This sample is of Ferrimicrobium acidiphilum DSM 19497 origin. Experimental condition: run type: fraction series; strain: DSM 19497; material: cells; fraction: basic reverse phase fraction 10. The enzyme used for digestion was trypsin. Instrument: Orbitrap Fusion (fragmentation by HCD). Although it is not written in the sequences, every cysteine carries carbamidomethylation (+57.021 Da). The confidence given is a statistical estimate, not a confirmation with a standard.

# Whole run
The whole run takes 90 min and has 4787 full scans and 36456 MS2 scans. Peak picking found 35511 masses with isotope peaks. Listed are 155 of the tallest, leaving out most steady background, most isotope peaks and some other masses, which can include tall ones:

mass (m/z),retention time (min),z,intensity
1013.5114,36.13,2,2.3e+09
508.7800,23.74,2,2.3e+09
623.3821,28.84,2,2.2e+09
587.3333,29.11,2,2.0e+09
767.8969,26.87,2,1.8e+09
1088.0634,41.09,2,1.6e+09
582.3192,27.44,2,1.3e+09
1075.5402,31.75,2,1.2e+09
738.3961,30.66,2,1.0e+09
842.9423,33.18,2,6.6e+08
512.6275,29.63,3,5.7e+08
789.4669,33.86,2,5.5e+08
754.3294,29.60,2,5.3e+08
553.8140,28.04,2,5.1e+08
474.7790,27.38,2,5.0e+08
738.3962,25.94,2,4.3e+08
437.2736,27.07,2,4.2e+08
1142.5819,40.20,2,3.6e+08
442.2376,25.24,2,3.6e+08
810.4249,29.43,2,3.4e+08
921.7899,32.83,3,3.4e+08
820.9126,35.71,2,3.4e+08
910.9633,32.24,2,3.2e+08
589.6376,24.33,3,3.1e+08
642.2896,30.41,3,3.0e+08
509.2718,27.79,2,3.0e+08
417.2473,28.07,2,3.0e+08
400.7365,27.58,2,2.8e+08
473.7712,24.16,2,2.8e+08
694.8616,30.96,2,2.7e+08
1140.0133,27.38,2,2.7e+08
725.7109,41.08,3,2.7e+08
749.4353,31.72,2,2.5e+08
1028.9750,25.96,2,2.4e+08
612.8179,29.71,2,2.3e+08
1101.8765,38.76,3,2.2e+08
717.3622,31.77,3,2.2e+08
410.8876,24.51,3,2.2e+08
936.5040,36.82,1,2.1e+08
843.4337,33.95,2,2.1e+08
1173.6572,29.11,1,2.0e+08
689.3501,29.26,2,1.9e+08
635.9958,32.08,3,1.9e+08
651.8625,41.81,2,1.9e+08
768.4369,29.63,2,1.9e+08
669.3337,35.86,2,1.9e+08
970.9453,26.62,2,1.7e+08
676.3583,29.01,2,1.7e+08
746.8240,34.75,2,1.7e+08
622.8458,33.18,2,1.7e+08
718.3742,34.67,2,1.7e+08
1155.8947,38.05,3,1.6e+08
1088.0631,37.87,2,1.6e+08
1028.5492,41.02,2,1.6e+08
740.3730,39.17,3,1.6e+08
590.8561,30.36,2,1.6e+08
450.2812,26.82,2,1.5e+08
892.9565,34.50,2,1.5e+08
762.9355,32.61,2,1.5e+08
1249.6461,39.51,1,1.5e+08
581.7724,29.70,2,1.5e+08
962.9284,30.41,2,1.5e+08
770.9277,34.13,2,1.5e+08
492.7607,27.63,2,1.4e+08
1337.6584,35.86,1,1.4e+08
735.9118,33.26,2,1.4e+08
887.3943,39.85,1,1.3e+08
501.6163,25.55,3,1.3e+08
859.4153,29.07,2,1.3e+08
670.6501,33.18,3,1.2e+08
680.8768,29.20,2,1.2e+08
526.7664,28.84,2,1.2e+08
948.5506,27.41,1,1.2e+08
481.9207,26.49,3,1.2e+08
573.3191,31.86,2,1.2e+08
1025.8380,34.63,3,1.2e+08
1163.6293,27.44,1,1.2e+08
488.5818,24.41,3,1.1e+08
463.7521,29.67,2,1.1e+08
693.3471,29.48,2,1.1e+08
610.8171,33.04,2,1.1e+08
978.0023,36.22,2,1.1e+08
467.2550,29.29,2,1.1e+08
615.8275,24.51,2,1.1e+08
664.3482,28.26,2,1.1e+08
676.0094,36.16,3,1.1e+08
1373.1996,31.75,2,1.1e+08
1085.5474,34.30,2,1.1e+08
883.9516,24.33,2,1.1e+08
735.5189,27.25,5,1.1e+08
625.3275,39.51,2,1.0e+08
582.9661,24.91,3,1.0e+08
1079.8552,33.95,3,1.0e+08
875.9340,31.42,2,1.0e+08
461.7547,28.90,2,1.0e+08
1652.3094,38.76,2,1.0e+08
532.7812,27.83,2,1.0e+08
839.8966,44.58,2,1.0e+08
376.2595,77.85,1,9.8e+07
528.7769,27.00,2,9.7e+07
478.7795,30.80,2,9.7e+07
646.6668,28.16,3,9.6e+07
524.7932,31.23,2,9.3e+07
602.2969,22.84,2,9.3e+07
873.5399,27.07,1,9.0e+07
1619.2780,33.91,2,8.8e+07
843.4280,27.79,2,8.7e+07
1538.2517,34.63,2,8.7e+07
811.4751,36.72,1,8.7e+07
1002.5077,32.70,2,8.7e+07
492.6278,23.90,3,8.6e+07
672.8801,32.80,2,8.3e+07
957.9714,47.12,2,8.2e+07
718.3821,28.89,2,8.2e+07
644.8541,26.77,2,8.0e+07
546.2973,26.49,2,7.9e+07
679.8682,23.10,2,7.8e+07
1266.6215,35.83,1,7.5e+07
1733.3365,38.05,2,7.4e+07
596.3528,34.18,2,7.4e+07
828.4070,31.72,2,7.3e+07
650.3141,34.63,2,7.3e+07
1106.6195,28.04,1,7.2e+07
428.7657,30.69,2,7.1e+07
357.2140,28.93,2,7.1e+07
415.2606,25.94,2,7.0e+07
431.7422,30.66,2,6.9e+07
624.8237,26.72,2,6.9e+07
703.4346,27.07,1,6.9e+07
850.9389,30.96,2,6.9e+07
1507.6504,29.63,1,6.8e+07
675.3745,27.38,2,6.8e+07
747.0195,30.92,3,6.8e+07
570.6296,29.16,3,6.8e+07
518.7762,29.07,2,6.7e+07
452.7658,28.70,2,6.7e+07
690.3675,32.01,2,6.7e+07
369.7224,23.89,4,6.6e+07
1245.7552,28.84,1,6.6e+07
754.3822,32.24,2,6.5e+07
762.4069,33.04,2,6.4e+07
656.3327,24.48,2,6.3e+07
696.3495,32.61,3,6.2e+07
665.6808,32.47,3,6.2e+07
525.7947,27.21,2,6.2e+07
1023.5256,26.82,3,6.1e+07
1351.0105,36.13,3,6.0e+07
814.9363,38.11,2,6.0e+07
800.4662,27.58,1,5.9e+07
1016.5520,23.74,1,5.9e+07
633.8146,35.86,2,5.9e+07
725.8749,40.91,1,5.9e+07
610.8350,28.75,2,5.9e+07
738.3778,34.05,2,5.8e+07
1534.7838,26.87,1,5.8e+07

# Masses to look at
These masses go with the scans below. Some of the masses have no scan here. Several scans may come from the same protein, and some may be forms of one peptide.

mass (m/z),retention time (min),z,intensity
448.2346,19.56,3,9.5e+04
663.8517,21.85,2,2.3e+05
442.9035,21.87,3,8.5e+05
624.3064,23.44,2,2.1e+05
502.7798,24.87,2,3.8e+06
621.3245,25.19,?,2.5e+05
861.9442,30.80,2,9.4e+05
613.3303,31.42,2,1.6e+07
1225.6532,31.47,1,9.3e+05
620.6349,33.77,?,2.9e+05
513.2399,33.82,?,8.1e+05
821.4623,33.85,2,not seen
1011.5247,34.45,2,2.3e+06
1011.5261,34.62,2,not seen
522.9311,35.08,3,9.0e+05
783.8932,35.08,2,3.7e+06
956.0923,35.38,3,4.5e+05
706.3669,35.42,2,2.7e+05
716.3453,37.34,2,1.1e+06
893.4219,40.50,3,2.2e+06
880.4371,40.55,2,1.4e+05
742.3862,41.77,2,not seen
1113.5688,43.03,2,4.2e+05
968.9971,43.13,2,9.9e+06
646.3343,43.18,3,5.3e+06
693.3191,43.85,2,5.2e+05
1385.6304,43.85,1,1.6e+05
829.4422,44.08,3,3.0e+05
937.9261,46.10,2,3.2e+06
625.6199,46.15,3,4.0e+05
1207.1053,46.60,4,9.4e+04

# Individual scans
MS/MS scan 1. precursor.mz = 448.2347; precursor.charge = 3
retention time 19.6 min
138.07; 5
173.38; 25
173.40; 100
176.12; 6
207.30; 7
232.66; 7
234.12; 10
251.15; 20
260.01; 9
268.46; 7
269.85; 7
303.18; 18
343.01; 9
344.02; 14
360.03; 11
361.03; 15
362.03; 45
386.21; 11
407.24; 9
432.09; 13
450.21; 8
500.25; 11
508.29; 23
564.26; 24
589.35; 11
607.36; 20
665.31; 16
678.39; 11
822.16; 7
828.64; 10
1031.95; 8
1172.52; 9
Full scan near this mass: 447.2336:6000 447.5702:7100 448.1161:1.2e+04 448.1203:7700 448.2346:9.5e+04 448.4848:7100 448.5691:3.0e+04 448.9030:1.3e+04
Hits: {"LHGVTVATNM[Oxidation]AGR": 0.99}
From: Protein translocase subunit SecA (secA, A0A0D8FVV7)
Marked peaks:
- 251.15: b2
- 303.18: y3
- 386.21: y4-64
- 407.24: b4
- 450.21: y4
- 508.29: b5
- 564.26: y5
- 589.35: b6-18
- 607.36: b6
- 665.31: y6
- 678.39: b7

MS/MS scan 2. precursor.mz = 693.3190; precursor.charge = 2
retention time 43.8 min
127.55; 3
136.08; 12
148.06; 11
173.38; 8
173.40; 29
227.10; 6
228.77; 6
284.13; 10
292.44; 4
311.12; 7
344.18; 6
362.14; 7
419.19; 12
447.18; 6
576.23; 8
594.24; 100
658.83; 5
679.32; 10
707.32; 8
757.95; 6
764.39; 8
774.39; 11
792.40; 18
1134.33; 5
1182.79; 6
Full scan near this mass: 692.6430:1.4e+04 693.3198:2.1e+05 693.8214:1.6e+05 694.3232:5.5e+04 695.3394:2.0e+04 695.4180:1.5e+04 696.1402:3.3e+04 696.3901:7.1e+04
Hits: {"MTELFGLPEGYE": 0.90}
From: Phosphoserine aminotransferase (serC, A0A0D8FYL1)
Marked peaks:
- 136.08: imm(Y)
- 148.06: y1
- 227.10: internal-PE
- 284.13: internal-PEG
- 311.12: y2
- 344.18: internal-TEL
- 362.14: b3
- 576.23: y5-18
- 594.24: y5
- 679.32: b6
- 707.32: y6
- 774.39: b7-18
- 792.40: b7

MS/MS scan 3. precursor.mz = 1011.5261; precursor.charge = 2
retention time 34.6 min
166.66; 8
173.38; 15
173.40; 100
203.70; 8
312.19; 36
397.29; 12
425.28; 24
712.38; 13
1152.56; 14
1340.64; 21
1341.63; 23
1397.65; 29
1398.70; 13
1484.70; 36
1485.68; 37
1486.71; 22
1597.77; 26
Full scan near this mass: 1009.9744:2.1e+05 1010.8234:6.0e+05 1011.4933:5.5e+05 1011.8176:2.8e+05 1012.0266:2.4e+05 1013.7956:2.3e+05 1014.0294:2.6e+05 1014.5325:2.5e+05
Hits: {"TPLIISGPSQQ[Deamidated]SPELYYK": 0.45, "TPLIISGPSQ[Deamidated]QSPELYYK": 0.40}
The site of the modification is ambiguous.
From: Protein translocase subunit SecA (secA, A0A0D8FVV7)
Marked peaks under the best match:
- 312.19: b3
- 425.28: b4
- 1340.64: y11
- 1397.65: y12
- 1484.70: y13
- 1597.77: y14

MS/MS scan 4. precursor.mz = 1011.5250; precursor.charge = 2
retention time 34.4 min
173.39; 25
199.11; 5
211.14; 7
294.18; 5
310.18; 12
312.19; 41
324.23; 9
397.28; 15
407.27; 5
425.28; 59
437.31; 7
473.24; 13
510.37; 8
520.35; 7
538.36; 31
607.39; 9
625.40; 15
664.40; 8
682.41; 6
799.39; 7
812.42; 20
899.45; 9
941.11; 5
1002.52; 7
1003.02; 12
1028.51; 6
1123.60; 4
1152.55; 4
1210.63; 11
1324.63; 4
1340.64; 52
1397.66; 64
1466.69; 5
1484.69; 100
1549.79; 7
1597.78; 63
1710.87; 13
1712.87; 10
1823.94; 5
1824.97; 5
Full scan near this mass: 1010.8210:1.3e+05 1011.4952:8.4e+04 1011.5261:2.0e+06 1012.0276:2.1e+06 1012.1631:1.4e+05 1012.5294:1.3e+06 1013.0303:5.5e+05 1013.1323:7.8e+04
Hits: {"TPLIISGPSQQ[Deamidated]SPELYYK": 0.85, "TPLIISGPSQ[Deamidated]QSPELYYK": 0.10}
The site of the modification is ambiguous.
From: Protein translocase subunit SecA (secA, A0A0D8FVV7)
Marked peaks under the best match:
- 199.11: b2
- 211.14: internal-PL
- 294.18: b3-18
- 310.18: y2
- 312.19: b3
- 324.23: internal-PLI
- 397.28: a4
- 407.27: b4-18
- 425.28: b4
- 437.31: internal-PLII
- 473.24: y3
- 510.37: a5
- 520.35: b5-18
- 538.36: b5
- 607.39: b6-18
- 625.40: b6
- 664.40: b7-18
- 682.41: b7
- 799.39: y14(2+)
- 812.42: y6
- 899.45: y7
- 1002.52: p-18(2+)
- 1003.02: p-17(2+)
- 1028.51: y8
- 1123.60: b11
- 1210.63: b12
- 1340.64: y11
- 1397.66: y12
- 1466.69: y13-18
- 1484.69: y13
- 1597.78: y14
- 1710.87: y15
- 1712.87: b16
- 1823.94: y16

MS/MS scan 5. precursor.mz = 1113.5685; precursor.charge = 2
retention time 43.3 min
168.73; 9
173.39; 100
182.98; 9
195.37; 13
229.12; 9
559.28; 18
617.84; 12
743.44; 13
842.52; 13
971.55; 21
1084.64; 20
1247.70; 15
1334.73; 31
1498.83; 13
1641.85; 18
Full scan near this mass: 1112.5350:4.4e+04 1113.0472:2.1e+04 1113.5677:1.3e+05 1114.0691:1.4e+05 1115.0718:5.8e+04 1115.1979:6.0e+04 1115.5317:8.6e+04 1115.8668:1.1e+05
Hits: {"AVIDADGSYSYLEVQDLVLR": 0.90}
From: Benzoate--CoA ligase (bclA, A0A0D8FXU4)
Marked peaks:
- 743.44: y6
- 842.52: y7
- 971.55: y8
- 1084.64: y9
- 1247.70: y10
- 1334.73: y11
- 1641.85: y14

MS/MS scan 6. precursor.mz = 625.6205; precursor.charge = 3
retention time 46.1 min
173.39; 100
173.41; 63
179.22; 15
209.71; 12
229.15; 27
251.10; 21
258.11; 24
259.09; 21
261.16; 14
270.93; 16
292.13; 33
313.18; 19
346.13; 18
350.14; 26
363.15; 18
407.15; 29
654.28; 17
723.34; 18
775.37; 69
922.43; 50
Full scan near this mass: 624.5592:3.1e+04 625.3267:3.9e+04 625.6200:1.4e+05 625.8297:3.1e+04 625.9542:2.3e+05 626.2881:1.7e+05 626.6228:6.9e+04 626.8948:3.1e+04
Hits: {"ALQAFDEFLADYQSQE": 0.90}
From: Carboxymuconolactone decarboxylase family protein (FEAC_01200, A0A0D8FXY3)
Marked peaks:
- 258.11: y2-18
- 259.09: y2-17
- 313.18: b3
- 346.13: y3-17
- 350.14: internal-ADY
- 363.15: y3
- 407.15: internal-DYQ
- 654.28: y5
- 775.37: b7
- 922.43: b8

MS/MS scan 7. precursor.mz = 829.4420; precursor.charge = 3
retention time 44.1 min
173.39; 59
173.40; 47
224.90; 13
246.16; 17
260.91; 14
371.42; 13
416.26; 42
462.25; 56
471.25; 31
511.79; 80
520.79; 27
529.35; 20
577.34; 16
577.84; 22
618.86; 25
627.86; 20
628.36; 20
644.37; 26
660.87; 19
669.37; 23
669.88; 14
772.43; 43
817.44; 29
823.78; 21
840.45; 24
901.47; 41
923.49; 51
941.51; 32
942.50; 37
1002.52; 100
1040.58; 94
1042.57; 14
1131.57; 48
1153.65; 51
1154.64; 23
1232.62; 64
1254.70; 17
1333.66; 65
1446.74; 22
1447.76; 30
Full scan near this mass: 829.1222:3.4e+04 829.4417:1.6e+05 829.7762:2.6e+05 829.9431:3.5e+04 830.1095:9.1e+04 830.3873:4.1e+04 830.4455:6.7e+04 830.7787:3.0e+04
Hits: {"RPSTVDALTVLTTETEQDLGLAR": 0.99}
From: DNA polymerase III subunit gamma/tau (dnaX2, A0A0D8FWC9)
Marked peaks:
- 246.16: y2
- 416.26: y4
- 462.25: b9-18(2+)
- 471.25: b9(2+)
- 511.79: b10-18(2+)
- 520.79: b10(2+)
- 529.35: y5
- 577.34: b11(2+)
- 577.84: b11(2+) M+1
- 618.86: b12-18(2+)
- 627.86: b12(2+)
- 628.36: b12(2+) M+1
- 644.37: y6
- 669.37: b13-18(2+)
- 772.43: y7
- 823.78: p-17(3+)
- 840.45: b8
- 901.47: y8
- 923.49: b9-18
- 941.51: b9
- 942.50: b9 M+1
- 1002.52: y9
- 1040.58: b10
- 1131.57: y10
- 1153.65: b11
- 1232.62: y11
- 1254.70: b12
- 1333.66: y12
- 1446.74: y13

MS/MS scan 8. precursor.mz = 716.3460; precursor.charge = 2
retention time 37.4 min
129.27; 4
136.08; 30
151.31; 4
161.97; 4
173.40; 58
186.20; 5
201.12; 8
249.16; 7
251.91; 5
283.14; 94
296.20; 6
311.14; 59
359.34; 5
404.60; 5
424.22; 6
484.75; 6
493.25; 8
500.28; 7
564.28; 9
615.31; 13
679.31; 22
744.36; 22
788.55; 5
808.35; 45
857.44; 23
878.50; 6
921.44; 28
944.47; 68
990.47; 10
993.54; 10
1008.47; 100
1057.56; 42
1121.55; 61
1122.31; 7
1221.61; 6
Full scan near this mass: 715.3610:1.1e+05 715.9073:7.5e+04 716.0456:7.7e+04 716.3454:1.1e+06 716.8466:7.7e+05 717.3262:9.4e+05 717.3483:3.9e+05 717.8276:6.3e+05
Hits: {"FYLSLEDELM[Oxidation]R": 0.99}
From: Protein translocase subunit SecA (secA, A0A0D8FVV7)
Marked peaks:
- 136.08: imm(Y)
- 201.12: internal-LS
- 283.14: a2
- 311.14: b2
- 424.22: b3
- 493.25: b4-18
- 500.28: y4-64
- 564.28: y4
- 615.31: y5-64
- 679.31: y5
- 744.36: y6-64
- 808.35: y6
- 857.44: y7-64
- 921.44: y7
- 944.47: y8-64
- 990.47: y8-18
- 1008.47: y8
- 1057.56: y9-64
- 1121.55: y9

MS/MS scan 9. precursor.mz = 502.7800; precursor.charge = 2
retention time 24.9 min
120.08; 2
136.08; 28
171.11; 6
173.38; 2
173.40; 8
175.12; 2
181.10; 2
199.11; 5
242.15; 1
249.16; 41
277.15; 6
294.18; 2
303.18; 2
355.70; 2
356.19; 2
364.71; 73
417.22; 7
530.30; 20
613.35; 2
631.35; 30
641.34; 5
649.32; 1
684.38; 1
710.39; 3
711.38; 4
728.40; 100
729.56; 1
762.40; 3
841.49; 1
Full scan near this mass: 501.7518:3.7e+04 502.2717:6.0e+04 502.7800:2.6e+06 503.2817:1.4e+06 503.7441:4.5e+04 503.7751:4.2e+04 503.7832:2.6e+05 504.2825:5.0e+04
Hits: {"YLPTLNQR": 0.99}
From: DNA polymerase III subunit gamma/tau (dnaX2, A0A0D8FWC9)
Marked peaks:
- 136.08: imm(Y)
- 171.11: internal-PT-28
- 175.12: y1
- 181.10: internal-PT-18
- 199.11: internal-PT
- 249.16: a2
- 277.15: b2
- 303.18: y2
- 355.70: y6-18(2+)
- 356.19: b3-18
- 364.71: y6(2+)
- 417.22: y3
- 530.30: y4
- 613.35: y5-18
- 631.35: y5
- 710.39: y6-18
- 711.38: y6-17
- 728.40: y6
- 841.49: y7

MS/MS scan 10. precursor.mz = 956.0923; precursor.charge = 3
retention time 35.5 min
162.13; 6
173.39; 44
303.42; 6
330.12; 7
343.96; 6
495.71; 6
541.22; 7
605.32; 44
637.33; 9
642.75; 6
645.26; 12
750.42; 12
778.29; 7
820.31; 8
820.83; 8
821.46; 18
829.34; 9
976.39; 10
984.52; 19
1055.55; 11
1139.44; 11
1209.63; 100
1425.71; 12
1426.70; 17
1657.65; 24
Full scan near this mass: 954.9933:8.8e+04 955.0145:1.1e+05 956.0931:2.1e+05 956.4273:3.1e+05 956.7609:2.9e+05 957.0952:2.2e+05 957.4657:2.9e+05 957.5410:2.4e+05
Hits: {"TYHENPSM[Oxidation]YGSSASEPGAYAIDLFSR": 0.90}
From: Glycine/sarcosine N-methyltransferase (FEAC_15990, A0A0D8FTR3)
Marked peaks:
- 605.32: y11(2+)
- 637.33: y5
- 645.26: b5
- 750.42: y6
- 820.31: b15-18(2+)
- 820.83: b15-17(2+)
- 821.46: y7
- 829.34: b7
- 976.39: b8
- 984.52: y8
- 1055.55: y9
- 1139.44: b9
- 1209.63: y11
- 1425.71: y13
- 1426.70: y13 M+1
- 1657.65: b15

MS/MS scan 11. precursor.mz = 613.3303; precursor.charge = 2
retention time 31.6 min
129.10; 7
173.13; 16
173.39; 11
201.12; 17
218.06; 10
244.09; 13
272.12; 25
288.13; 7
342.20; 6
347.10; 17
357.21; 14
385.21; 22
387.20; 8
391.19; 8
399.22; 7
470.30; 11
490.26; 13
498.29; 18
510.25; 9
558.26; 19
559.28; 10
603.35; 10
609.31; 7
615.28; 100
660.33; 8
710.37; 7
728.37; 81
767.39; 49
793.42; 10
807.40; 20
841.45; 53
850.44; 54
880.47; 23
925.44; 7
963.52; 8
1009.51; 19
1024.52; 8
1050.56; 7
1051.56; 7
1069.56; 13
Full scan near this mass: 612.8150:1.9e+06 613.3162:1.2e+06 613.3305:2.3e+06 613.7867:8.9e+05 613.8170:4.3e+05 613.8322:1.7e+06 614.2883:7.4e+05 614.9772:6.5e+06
Hits: {"GVDILLGGNPDR": 0.99}
From: Protein translocase subunit SecA (secA, A0A0D8FVV7)
Marked peaks:
- 129.10: a2
- 272.12: b3
- 342.20: internal-DIL
- 357.21: a4
- 385.21: b4
- 387.20: y3
- 470.30: a5
- 498.29: b5
- 558.26: y5
- 615.28: y6
- 710.37: y7-18
- 728.37: y7
- 841.45: y8
- 1069.56: y10
Likely interfering peptide: GCEIGTVMFGR [z=2] - b2 218.06, b3 347.10, y4 510.25, y5 609.31, y7 767.39, y8 880.47, y9 1009.51

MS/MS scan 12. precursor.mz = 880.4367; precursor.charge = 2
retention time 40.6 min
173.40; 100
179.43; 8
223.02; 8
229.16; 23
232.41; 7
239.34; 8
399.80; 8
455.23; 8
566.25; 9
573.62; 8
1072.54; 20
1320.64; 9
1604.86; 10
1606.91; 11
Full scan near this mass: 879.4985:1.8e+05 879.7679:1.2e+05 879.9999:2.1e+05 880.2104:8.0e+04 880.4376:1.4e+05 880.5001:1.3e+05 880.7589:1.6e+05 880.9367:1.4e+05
Hits: {"TNSGIGASPPQYFPNPL": 0.60}
From: Trehalose transport system permease protein SugB (sugB, A0A0D8FQW1), if the peptide is right
Marked peaks:
- 229.16: y2
- 455.23: b5-18
- 1072.54: y9
- 1320.64: b13

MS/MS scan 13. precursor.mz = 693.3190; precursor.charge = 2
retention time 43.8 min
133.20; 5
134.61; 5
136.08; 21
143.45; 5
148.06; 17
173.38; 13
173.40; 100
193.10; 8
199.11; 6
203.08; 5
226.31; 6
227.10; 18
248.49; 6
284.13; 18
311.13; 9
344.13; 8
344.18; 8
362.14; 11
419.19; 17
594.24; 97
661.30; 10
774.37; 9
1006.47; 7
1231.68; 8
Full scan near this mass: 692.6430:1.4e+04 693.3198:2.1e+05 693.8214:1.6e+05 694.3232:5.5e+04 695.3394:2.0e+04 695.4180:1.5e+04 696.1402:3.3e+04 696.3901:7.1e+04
The same precursor as scan 2 and at about the same time. Recurring here: that scan's b3, y1, y2 and y5.
Hits: {"MTELFGLPEGYE": 0.90}
From: Phosphoserine aminotransferase (serC, A0A0D8FYL1)
Marked peaks:
- 136.08: imm(Y)
- 148.06: y1
- 199.11: internal-PE-28
- 227.10: internal-PE
- 284.13: internal-PEG
- 311.13: y2
- 344.13: b3-18
- 362.14: b3
- 594.24: y5
- 661.30: b6-18
- 774.37: b7-18
- 1006.47: y9-18

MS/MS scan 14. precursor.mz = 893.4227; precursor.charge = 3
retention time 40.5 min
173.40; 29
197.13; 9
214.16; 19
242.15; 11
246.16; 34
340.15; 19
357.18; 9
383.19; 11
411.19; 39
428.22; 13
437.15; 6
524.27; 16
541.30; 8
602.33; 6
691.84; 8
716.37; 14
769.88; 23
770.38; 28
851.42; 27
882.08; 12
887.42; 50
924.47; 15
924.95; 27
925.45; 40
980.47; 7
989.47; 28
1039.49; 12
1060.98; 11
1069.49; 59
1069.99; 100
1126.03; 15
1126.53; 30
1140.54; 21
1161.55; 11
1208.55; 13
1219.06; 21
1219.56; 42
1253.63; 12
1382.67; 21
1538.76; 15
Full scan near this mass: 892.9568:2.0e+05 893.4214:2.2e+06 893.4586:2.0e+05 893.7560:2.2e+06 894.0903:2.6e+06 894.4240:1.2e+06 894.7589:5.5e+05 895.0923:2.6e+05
Hits: {"QLDALCEFYGVELTDAHNALGDAR": 0.99}
From: DNA polymerase III PolC-type (polC2, A0A0D8FRE2)
Marked peaks:
- 214.16: a2
- 242.15: b2
- 246.16: y2
- 340.15: b3-17
- 357.18: b3
- 411.19: b4-17
- 428.22: b4
- 437.15: internal-CEF
- 524.27: b5-17
- 541.30: b5
- 602.33: y6
- 691.84: y13(2+)
- 716.37: y7
- 769.88: y15(2+)
- 770.38: y15(2+) M+1
- 851.42: y16(2+)
- 887.42: p-18(3+)
- 924.47: y9
- 924.95: y17(2+)
- 925.45: y17(2+) M+1
- 980.47: y18-18(2+)
- 989.47: y18(2+)
- 1039.49: y10
- 1069.49: y19(2+)
- 1069.99: y19(2+) M+1
- 1126.03: y20(2+)
- 1126.53: y20(2+) M+1
- 1140.54: y11
- 1161.55: y21(2+)
- 1208.55: b22-17(2+)
- 1219.06: y22(2+)
- 1219.56: y22(2+) M+1
- 1253.63: y12
- 1382.67: y13
- 1538.76: y15

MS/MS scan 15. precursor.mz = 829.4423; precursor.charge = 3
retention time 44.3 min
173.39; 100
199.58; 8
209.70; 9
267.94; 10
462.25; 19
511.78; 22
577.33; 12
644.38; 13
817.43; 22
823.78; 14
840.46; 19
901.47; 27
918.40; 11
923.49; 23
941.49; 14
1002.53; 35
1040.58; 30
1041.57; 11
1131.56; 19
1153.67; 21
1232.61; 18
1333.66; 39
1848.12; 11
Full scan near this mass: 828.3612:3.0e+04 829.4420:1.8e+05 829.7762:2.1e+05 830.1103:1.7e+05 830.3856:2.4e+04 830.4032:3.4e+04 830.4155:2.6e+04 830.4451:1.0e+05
Same precursor as scan 7 and at about the same time. The peaks in common include that scan's b11, b11(2+), y6, y8, y9, y10, y11 and y12.
Hits: {"RPSTVDALTVLTTETEQDLGLAR": 0.90}
From: DNA polymerase III subunit gamma/tau (dnaX2, A0A0D8FWC9)
Marked peaks:
- 462.25: b9-18(2+)
- 511.78: b10-18(2+)
- 577.33: b11(2+)
- 644.38: y6
- 823.78: p-17(3+)
- 840.46: b8
- 901.47: y8
- 923.49: b9-18
- 941.49: b9
- 1002.53: y9
- 1040.58: b10
- 1131.56: y10
- 1153.67: b11
- 1232.61: y11
- 1333.66: y12

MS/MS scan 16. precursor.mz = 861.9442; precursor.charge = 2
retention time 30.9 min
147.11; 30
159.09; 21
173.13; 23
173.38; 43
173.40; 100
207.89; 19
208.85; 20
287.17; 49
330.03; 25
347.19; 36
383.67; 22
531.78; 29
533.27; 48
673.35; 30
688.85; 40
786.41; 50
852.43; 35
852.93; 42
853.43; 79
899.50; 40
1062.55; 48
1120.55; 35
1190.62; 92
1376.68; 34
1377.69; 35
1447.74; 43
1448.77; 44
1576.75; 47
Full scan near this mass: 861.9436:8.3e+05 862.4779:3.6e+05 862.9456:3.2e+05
Hits: {"RSAESAAIIYQWAEK": 0.99}
From: Phosphoserine aminotransferase (serC, A0A0D8FYL1)
Marked peaks:
- 147.11: y1
- 159.09: imm(W)
- 347.19: y3
- 531.78: b10(2+)
- 533.27: y4
- 688.85: b12(2+)
- 786.41: b8
- 852.93: p-18(2+)
- 853.43: p-17(2+)
- 899.50: b9
- 1062.55: b10
- 1190.62: b11
- 1376.68: b12
- 1377.69: b12 M+1
- 1447.74: b13
- 1576.75: b14

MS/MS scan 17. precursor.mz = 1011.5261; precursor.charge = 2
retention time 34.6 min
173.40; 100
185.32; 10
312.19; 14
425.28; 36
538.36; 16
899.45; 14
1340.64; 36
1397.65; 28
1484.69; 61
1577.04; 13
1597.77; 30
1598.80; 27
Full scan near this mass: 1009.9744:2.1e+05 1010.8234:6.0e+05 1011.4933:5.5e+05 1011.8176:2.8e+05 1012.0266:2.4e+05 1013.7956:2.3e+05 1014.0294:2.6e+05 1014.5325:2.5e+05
The same precursor as scan 4 and at about the same time. Recurring here: that scan's b3, b4, b5, y7, y11, y12, y13 and y14.
Hits: {"TPLIISGPSQQ[Deamidated]SPELYYK": 0.55, "TPLIISGPSQ[Deamidated]QSPELYYK": 0.35}
The site of the modification is ambiguous.
From: Protein translocase subunit SecA (secA, A0A0D8FVV7)
Marked peaks under the best match:
- 312.19: b3
- 425.28: b4
- 538.36: b5
- 899.45: y7
- 1340.64: y11
- 1397.65: y12
- 1484.69: y13
- 1597.77: y14

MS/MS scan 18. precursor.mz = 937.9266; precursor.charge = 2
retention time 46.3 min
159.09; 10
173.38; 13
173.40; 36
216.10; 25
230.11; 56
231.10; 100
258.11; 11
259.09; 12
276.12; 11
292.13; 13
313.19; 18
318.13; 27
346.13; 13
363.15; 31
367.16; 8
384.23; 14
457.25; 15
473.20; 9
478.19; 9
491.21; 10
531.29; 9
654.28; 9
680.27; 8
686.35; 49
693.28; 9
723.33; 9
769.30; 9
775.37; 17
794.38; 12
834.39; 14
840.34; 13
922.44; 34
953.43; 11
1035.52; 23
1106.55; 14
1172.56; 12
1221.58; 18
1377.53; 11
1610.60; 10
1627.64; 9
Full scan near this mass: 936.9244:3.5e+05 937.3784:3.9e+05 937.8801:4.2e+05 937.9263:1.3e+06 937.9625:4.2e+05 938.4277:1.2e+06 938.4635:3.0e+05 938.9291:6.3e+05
The same neutral mass as scan 6, in a different charge state and at about the same time. Shared peaks include scan 6's b3, b7, b8, y3 and y5.
Hits: {"ALQAFDEFLADYQSQE": 0.99}
From: Carboxymuconolactone decarboxylase family protein (FEAC_01200, A0A0D8FXY3)
Marked peaks:
- 258.11: y2-18
- 259.09: y2-17
- 276.12: y2
- 313.19: b3
- 346.13: y3-17
- 363.15: y3
- 384.23: b4
- 473.20: y4-18
- 478.19: internal-ADYQ
- 491.21: y4
- 531.29: b5
- 654.28: y5
- 769.30: y6
- 775.37: b7
- 840.34: y7
- 922.44: b8
- 953.43: y8
- 1035.52: b9
- 1106.55: b10
- 1221.58: b11

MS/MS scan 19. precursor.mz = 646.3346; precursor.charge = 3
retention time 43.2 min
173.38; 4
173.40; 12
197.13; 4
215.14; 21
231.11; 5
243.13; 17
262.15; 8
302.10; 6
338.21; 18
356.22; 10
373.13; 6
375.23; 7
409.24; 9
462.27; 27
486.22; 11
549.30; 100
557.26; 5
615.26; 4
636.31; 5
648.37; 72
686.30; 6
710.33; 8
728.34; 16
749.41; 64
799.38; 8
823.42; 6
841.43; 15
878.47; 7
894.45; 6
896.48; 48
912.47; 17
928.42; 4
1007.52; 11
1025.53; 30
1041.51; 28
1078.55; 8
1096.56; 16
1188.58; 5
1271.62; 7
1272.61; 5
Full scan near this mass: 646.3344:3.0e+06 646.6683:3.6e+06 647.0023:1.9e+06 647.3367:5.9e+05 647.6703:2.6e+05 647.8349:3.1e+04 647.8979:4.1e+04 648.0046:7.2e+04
Hits: {"EILAGEDLAEFTVSSLSR": 0.99}
From: Protein translocase subunit SecA (secA, A0A0D8FVV7)
Marked peaks:
- 215.14: a2
- 243.13: b2
- 262.15: y2
- 302.10: internal-GED
- 338.21: b3-18
- 356.22: b3
- 373.13: internal-AGED
- 375.23: y3
- 409.24: b4-18
- 462.27: y4
- 549.30: y5
- 648.37: y6
- 710.33: b7-18
- 728.34: b7
- 749.41: y7
- 823.42: b8-18
- 841.43: b8
- 878.47: y8-18
- 894.45: b9-18
- 896.48: y8
- 912.47: b9
- 1007.52: y9-18
- 1025.53: y9
- 1041.51: b10
- 1078.55: y10-18
- 1096.56: y10
- 1188.58: b11
- 1271.62: b12-18

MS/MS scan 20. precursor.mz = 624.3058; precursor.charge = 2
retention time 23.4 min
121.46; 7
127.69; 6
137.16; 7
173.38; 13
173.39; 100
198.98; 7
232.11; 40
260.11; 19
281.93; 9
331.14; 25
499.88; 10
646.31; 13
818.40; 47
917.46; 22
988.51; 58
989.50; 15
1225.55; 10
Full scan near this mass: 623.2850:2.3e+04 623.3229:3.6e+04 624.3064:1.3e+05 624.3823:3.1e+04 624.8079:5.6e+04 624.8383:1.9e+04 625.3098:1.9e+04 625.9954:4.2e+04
Hits: {"CVAVTAGGELDR": 0.90}
From: Bifunctional phosphoglucose/phosphomannose isomerase (FEAC_12120, A0A0D8FVD4)
Marked peaks:
- 232.11: a2
- 260.11: b2
- 331.14: b3
- 646.31: y6
- 818.40: y8
- 917.46: y9
- 988.51: y10

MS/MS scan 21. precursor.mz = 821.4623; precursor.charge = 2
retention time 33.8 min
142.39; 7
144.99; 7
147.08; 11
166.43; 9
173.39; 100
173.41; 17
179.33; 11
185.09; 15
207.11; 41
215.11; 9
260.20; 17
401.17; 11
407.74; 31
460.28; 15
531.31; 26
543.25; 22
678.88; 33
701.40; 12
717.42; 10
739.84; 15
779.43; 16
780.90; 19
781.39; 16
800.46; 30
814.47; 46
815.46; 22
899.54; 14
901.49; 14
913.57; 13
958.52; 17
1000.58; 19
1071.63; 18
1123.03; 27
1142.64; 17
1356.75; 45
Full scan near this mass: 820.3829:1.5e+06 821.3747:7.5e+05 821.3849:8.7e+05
Hits: {"VSVPSTATVVINVAER": 0.90}
From: Choice-of-anchor A domain-containing protein (FEAC_23080, A0A0D8FRM0)
Marked peaks:
- 678.88: y13(2+)
- 701.40: y6
- 800.46: y7
- 899.54: y8
- 1000.58: y9
- 1071.63: y10
- 1356.75: y13

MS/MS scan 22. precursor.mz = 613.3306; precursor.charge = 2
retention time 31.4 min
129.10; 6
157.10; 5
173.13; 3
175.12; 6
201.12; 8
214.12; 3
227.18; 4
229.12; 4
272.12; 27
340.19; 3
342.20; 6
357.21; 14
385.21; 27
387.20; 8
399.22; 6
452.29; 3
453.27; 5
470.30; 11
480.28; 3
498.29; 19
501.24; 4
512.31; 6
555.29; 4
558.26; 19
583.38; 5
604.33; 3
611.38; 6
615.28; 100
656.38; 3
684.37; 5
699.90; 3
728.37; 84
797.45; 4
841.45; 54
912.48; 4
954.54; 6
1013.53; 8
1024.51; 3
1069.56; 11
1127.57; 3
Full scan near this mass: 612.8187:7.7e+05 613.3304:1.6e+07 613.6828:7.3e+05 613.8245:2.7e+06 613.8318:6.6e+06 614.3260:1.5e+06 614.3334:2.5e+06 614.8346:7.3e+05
The same precursor as scan 11 and at about the same time. Shared peaks include that scan's b4, b5, y3, y5, y6, y7, y8 and y10.
Hits: {"GVDILLGGNPDR": 0.99}
From: Protein translocase subunit SecA (secA, A0A0D8FVV7)
Marked peaks:
- 129.10: a2
- 157.10: b2
- 175.12: y1
- 201.12: internal-DI-28
- 227.18: internal-IL
- 229.12: internal-DI
- 272.12: b3
- 342.20: internal-DIL
- 357.21: a4
- 385.21: b4
- 387.20: y3
- 470.30: a5
- 480.28: b5-18
- 498.29: b5
- 501.24: y4
- 558.26: y5
- 583.38: a6
- 604.33: p-18(2+)
- 611.38: b6
- 615.28: y6
- 728.37: y7
- 841.45: y8
- 954.54: y9
- 1069.56: y10

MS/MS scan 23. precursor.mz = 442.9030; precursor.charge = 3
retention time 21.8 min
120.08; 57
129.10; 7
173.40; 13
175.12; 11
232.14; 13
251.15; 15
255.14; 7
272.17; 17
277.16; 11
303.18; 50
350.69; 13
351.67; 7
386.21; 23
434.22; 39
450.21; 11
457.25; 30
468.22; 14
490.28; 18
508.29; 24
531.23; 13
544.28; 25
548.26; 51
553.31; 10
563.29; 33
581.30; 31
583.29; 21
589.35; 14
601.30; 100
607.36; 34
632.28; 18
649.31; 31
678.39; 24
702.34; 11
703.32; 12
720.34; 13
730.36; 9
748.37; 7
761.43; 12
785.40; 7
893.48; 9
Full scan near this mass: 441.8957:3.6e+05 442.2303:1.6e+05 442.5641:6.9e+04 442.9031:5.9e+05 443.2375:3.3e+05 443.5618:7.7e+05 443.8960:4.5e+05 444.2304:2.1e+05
Relative to scan 1, this peptide measures about 16.00 Da lighter. Recurring here: scan 1's b2, b5, b6, b7 and y3. Moved by the same mass: that scan's y4 to 434.22, y5 to 548.26, y6 to 649.31.
Hits: {"LHGVTVATNMAGR": 0.99}
From: Protein translocase subunit SecA (secA, A0A0D8FVV7)
Marked peaks:
- 175.12: y1
- 232.14: y2
- 251.15: b2
- 303.18: y3
- 351.67: y7-18(2+)
- 434.22: y4
- 490.28: b5-18
- 508.29: b5
- 531.23: y5-17
- 548.26: y5
- 589.35: b6-18
- 607.36: b6
- 632.28: y6-17
- 649.31: y6
- 678.39: b7
- 702.34: y7-18
- 703.32: y7-17
- 720.34: y7
- 761.43: b8-18
- 893.48: b9
Likely interfering peptide: SVHGSLFGSANPR [z=3] - y2 272.17, y3 386.21, y4 457.25, b5 468.22, y5 544.28, b6 581.30, y6 601.30, y7 748.37

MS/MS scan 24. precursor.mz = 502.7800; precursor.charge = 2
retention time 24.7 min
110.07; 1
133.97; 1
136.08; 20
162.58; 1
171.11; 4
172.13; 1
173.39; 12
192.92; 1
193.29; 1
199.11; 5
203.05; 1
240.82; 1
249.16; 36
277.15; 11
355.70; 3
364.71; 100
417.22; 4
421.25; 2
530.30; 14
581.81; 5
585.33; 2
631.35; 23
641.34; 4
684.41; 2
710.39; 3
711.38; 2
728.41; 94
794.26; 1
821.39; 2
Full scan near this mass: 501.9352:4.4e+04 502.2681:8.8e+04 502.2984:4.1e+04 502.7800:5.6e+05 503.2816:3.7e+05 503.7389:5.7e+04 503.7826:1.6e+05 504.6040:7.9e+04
Same precursor as scan 9 and at about the same time. Recurring here: scan 9's b2, y3, y4, y5, y6 and y6(2+).
Hits: {"YLPTLNQR": 0.99}
From: DNA polymerase III subunit gamma/tau (dnaX2, A0A0D8FWC9)
Marked peaks:
- 136.08: imm(Y)
- 171.11: internal-PT-28
- 199.11: internal-PT
- 249.16: a2
- 277.15: b2
- 355.70: y6-18(2+)
- 364.71: y6(2+)
- 417.22: y3
- 421.25: y7(2+)
- 530.30: y4
- 631.35: y5
- 710.39: y6-18
- 711.38: y6-17
- 728.41: y6

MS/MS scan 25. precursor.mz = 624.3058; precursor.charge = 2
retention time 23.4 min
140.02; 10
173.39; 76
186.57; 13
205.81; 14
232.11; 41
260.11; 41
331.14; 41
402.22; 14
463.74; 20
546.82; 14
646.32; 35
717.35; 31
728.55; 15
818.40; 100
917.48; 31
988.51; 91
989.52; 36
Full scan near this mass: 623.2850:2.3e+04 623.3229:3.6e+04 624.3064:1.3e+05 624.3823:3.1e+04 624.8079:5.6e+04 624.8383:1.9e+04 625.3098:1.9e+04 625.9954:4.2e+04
Same precursor as scan 20 and at about the same time. The peaks in common include that scan's b2, b3, y6, y8, y9 and y10.
Hits: {"CVAVTAGGELDR": 0.90}
From: Bifunctional phosphoglucose/phosphomannose isomerase (FEAC_12120, A0A0D8FVD4)
Marked peaks:
- 232.11: a2
- 260.11: b2
- 331.14: b3
- 646.32: y6
- 717.35: y7
- 818.40: y8
- 917.48: y9
- 988.51: y10

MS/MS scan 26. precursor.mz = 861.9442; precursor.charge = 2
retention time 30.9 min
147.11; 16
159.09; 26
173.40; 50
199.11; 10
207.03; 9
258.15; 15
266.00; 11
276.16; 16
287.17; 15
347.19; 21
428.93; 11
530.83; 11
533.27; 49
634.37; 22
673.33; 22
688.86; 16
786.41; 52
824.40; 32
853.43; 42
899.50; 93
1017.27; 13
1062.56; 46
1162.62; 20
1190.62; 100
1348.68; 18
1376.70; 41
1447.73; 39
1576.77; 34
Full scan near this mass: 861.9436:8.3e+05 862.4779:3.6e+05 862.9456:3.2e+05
Same precursor as scan 16 and at about the same time. Recurring here: scan 16's b11, b12, b12(2+), b13, b14, y1, y3 and y4.
Hits: {"RSAESAAIIYQWAEK": 0.99}
From: Phosphoserine aminotransferase (serC, A0A0D8FYL1)
Marked peaks:
- 147.11: y1
- 159.09: imm(W)
- 258.15: y2-18
- 276.16: y2
- 347.19: y3
- 533.27: y4
- 673.33: b7
- 688.86: b12(2+)
- 786.41: b8
- 824.40: y6
- 853.43: p-17(2+)
- 899.50: b9
- 1062.56: b10
- 1162.62: a11
- 1190.62: b11
- 1376.70: b12
- 1447.73: b13
- 1576.77: b14

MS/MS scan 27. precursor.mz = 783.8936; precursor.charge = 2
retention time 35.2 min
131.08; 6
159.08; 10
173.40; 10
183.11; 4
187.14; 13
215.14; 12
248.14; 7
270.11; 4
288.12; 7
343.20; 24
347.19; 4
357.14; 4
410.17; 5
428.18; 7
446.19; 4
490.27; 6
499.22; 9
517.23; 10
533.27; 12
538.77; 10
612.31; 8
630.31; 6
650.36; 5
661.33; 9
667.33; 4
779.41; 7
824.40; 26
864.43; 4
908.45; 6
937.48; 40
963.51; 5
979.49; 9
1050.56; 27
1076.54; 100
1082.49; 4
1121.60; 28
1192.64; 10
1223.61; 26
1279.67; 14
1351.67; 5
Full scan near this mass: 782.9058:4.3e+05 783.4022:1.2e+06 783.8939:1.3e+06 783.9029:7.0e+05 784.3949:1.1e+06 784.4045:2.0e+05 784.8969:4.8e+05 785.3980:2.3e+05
Against scan 16, this peptide measures about 156.10 Da lighter. Shared peaks include that scan's y3 and y4. Moved by the same mass: scan 16's b8 to 630.31 (b7 here).
Hits: {"SAESAAIIYQWAEK": 0.99}
From: Phosphoserine aminotransferase (serC, A0A0D8FYL1)
Marked peaks:
- 131.08: a2
- 159.08: b2
- 270.11: b3-18
- 288.12: b3
- 347.19: y3
- 357.14: b4-18
- 428.18: b5-18
- 446.19: b5
- 499.22: b6-18
- 517.23: b6
- 533.27: y4
- 612.31: b7-18
- 630.31: b7
- 661.33: y5
- 824.40: y6
- 937.48: y7
- 1050.56: y8
- 1121.60: y9
- 1192.64: y10
- 1279.67: y11
Likely interfering peptide: TLQFPAEESFAAVR [z=2] - b2 215.14, b3 343.20, b4 490.27, y6 650.36, y7 779.41, y8 908.45, y9 979.49, y10 1076.54, y11 1223.61, y12 1351.67

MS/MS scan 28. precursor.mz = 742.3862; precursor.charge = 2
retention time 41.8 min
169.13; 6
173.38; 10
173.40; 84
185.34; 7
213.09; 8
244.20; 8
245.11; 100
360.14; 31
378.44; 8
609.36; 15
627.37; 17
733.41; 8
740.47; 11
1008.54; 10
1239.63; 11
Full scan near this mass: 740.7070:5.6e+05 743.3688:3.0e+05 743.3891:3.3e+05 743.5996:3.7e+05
Hits: {"LALSELINNGVDPE": 0.90}
From: Protein translocase subunit SecA (secA, A0A0D8FVV7)
Marked peaks:
- 213.09: internal-DP
- 245.11: y2
- 360.14: y3
- 609.36: b6-18
- 627.37: b6
- 740.47: b7
- 1008.54: b10-17

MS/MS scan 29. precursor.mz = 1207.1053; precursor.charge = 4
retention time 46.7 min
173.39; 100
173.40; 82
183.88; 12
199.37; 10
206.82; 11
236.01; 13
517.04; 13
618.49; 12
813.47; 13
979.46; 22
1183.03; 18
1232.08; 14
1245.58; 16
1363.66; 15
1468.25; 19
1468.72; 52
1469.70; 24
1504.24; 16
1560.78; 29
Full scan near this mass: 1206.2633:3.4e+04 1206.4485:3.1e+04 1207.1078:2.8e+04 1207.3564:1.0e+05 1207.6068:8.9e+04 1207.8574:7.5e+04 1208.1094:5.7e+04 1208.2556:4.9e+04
Hits: no reliable match

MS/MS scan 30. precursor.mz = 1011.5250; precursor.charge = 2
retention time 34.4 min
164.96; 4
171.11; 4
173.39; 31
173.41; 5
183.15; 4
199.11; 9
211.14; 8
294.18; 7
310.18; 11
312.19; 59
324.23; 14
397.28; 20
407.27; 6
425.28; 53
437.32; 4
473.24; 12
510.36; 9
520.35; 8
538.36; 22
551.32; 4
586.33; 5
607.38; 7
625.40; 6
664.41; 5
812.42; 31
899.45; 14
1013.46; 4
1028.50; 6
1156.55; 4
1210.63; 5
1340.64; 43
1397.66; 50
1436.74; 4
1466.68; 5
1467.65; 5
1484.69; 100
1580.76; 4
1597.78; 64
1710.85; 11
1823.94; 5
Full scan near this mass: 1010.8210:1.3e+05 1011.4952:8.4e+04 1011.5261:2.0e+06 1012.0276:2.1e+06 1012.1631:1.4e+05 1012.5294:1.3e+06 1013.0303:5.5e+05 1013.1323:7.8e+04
Same precursor as scan 4 and at about the same time. Recurring here: scan 4's y7, y8, y11, y12, y13, y14, y15 and y16.
Hits: {"TPLIISGPSQQ[Deamidated]SPELYYK": 0.85, "TPLIISGPSQ[Deamidated]QSPELYYK": 0.15}
The site of the modification is ambiguous.
From: Protein translocase subunit SecA (secA, A0A0D8FVV7)
Marked peaks under the best match:
- 171.11: a2
- 183.15: internal-PL-28
- 199.11: b2
- 211.14: internal-PL
- 294.18: b3-18
- 310.18: y2
- 312.19: b3
- 324.23: internal-PLI
- 397.28: a4
- 407.27: b4-18
- 425.28: b4
- 437.32: internal-PLII
- 473.24: y3
- 510.36: a5
- 520.35: b5-18
- 538.36: b5
- 586.33: y4
- 607.38: b6-18
- 625.40: b6
- 664.41: b7-18
- 812.42: y6
- 899.45: y7
- 1028.50: y8
- 1156.55: y9
- 1210.63: b12
- 1340.64: y11
- 1397.66: y12
- 1436.74: b14
- 1466.68: y13-18
- 1467.65: y13-17
- 1484.69: y13
- 1580.76: y14-17
- 1597.78: y14
- 1710.85: y15
- 1823.94: y16

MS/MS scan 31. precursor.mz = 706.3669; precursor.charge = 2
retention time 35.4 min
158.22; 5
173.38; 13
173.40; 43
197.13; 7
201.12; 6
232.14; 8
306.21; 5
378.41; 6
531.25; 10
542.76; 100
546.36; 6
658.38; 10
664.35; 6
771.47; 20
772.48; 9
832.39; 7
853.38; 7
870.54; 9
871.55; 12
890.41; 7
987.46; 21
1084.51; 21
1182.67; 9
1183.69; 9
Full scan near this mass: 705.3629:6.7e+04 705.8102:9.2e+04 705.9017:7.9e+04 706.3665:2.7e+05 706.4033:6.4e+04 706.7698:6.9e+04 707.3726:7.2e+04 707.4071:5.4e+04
Hits: {"ITLPPDMLPSDGR": 0.90}
From: Phosphoserine aminotransferase (serC, A0A0D8FYL1)
Marked peaks:
- 197.13: b2-18
- 232.14: y2
- 531.25: y5
- 542.76: y10(2+)
- 890.41: y8
- 987.46: y9
- 1084.51: y10

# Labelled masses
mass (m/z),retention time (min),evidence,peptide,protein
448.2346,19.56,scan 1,LHGVTVATNM[Oxidation]AGR,secA
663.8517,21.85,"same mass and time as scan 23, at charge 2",LHGVTVATNMAGR,secA
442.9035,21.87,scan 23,LHGVTVATNMAGR,secA
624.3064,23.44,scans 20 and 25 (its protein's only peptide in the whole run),CVAVTAGGELDR,Bifunctional phosphoglucose/phosphomannose isomerase (A0A0D8FVD4) (rests on one peptide)
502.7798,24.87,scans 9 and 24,YLPTLNQR,dnaX2
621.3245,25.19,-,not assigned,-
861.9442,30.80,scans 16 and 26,RSAESAAIIYQWAEK,serC
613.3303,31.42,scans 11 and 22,GVDILLGGNPDR,secA
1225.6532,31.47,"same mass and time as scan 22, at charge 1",GVDILLGGNPDR,secA
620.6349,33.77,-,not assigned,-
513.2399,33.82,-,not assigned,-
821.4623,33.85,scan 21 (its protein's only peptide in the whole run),VSVPSTATVVINVAER,Choice-of-anchor A domain-containing protein (A0A0D8FRM0) (rests on one peptide)
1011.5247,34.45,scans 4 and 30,TPLIISGPSQQ[Deamidated]SPELYYK (site uncertain),secA
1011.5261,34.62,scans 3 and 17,TPLIISGPSQQ[Deamidated]SPELYYK (site uncertain),secA
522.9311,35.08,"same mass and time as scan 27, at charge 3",SAESAAIIYQWAEK,serC
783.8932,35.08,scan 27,SAESAAIIYQWAEK,serC
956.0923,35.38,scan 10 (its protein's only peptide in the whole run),TYHENPSM[Oxidation]YGSSASEPGAYAIDLFSR,Glycine/sarcosine N-methyltransferase (A0A0D8FTR3) (rests on one peptide)
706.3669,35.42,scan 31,ITLPPDMLPSDGR,serC
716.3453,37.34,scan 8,FYLSLEDELM[Oxidation]R,secA
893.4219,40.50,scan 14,QLDALCEFYGVELTDAHNALGDAR,polC2
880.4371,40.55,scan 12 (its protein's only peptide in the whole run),TNSGIGASPPQYFPNPL (uncertain),"sugB, if the peptide is right (rests on one peptide)"
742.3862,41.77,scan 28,LALSELINNGVDPE,secA
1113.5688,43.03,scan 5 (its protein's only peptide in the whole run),AVIDADGSYSYLEVQDLVLR,bclA (rests on one peptide)
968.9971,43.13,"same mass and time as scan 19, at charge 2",EILAGEDLAEFTVSSLSR,secA
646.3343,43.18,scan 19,EILAGEDLAEFTVSSLSR,secA
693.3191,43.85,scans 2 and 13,MTELFGLPEGYE,serC
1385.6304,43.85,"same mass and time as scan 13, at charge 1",MTELFGLPEGYE,serC
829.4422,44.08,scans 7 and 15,RPSTVDALTVLTTETEQDLGLAR,dnaX2
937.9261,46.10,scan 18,ALQAFDEFLADYQSQE,Carboxymuconolactone decarboxylase family protein (A0A0D8FXY3)
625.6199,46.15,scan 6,ALQAFDEFLADYQSQE,Carboxymuconolactone decarboxylase family protein (A0A0D8FXY3)
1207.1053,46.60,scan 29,not assigned,-

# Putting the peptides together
- Scans 1, 3, 4, 8, 11, 17, 19, 22, 23, 28 and 30: 6 peptides of Protein translocase subunit SecA (secA, A0A0D8FVV7). These scans cover residues 220-237, 478-516, 580-590 and 659-676 of its 912 residues.
- Scans 2, 13, 16, 26, 27 and 31: 4 peptides of Phosphoserine aminotransferase (serC, A0A0D8FYL1). These scans cover residues 7-19, 63-74 and 277-291 of its 373 residues.
- Scans 7, 9, 15 and 24: 2 peptides of DNA polymerase III subunit gamma/tau (dnaX2, A0A0D8FWC9). These scans cover residues 434-456 and 546-553 of its 672 residues.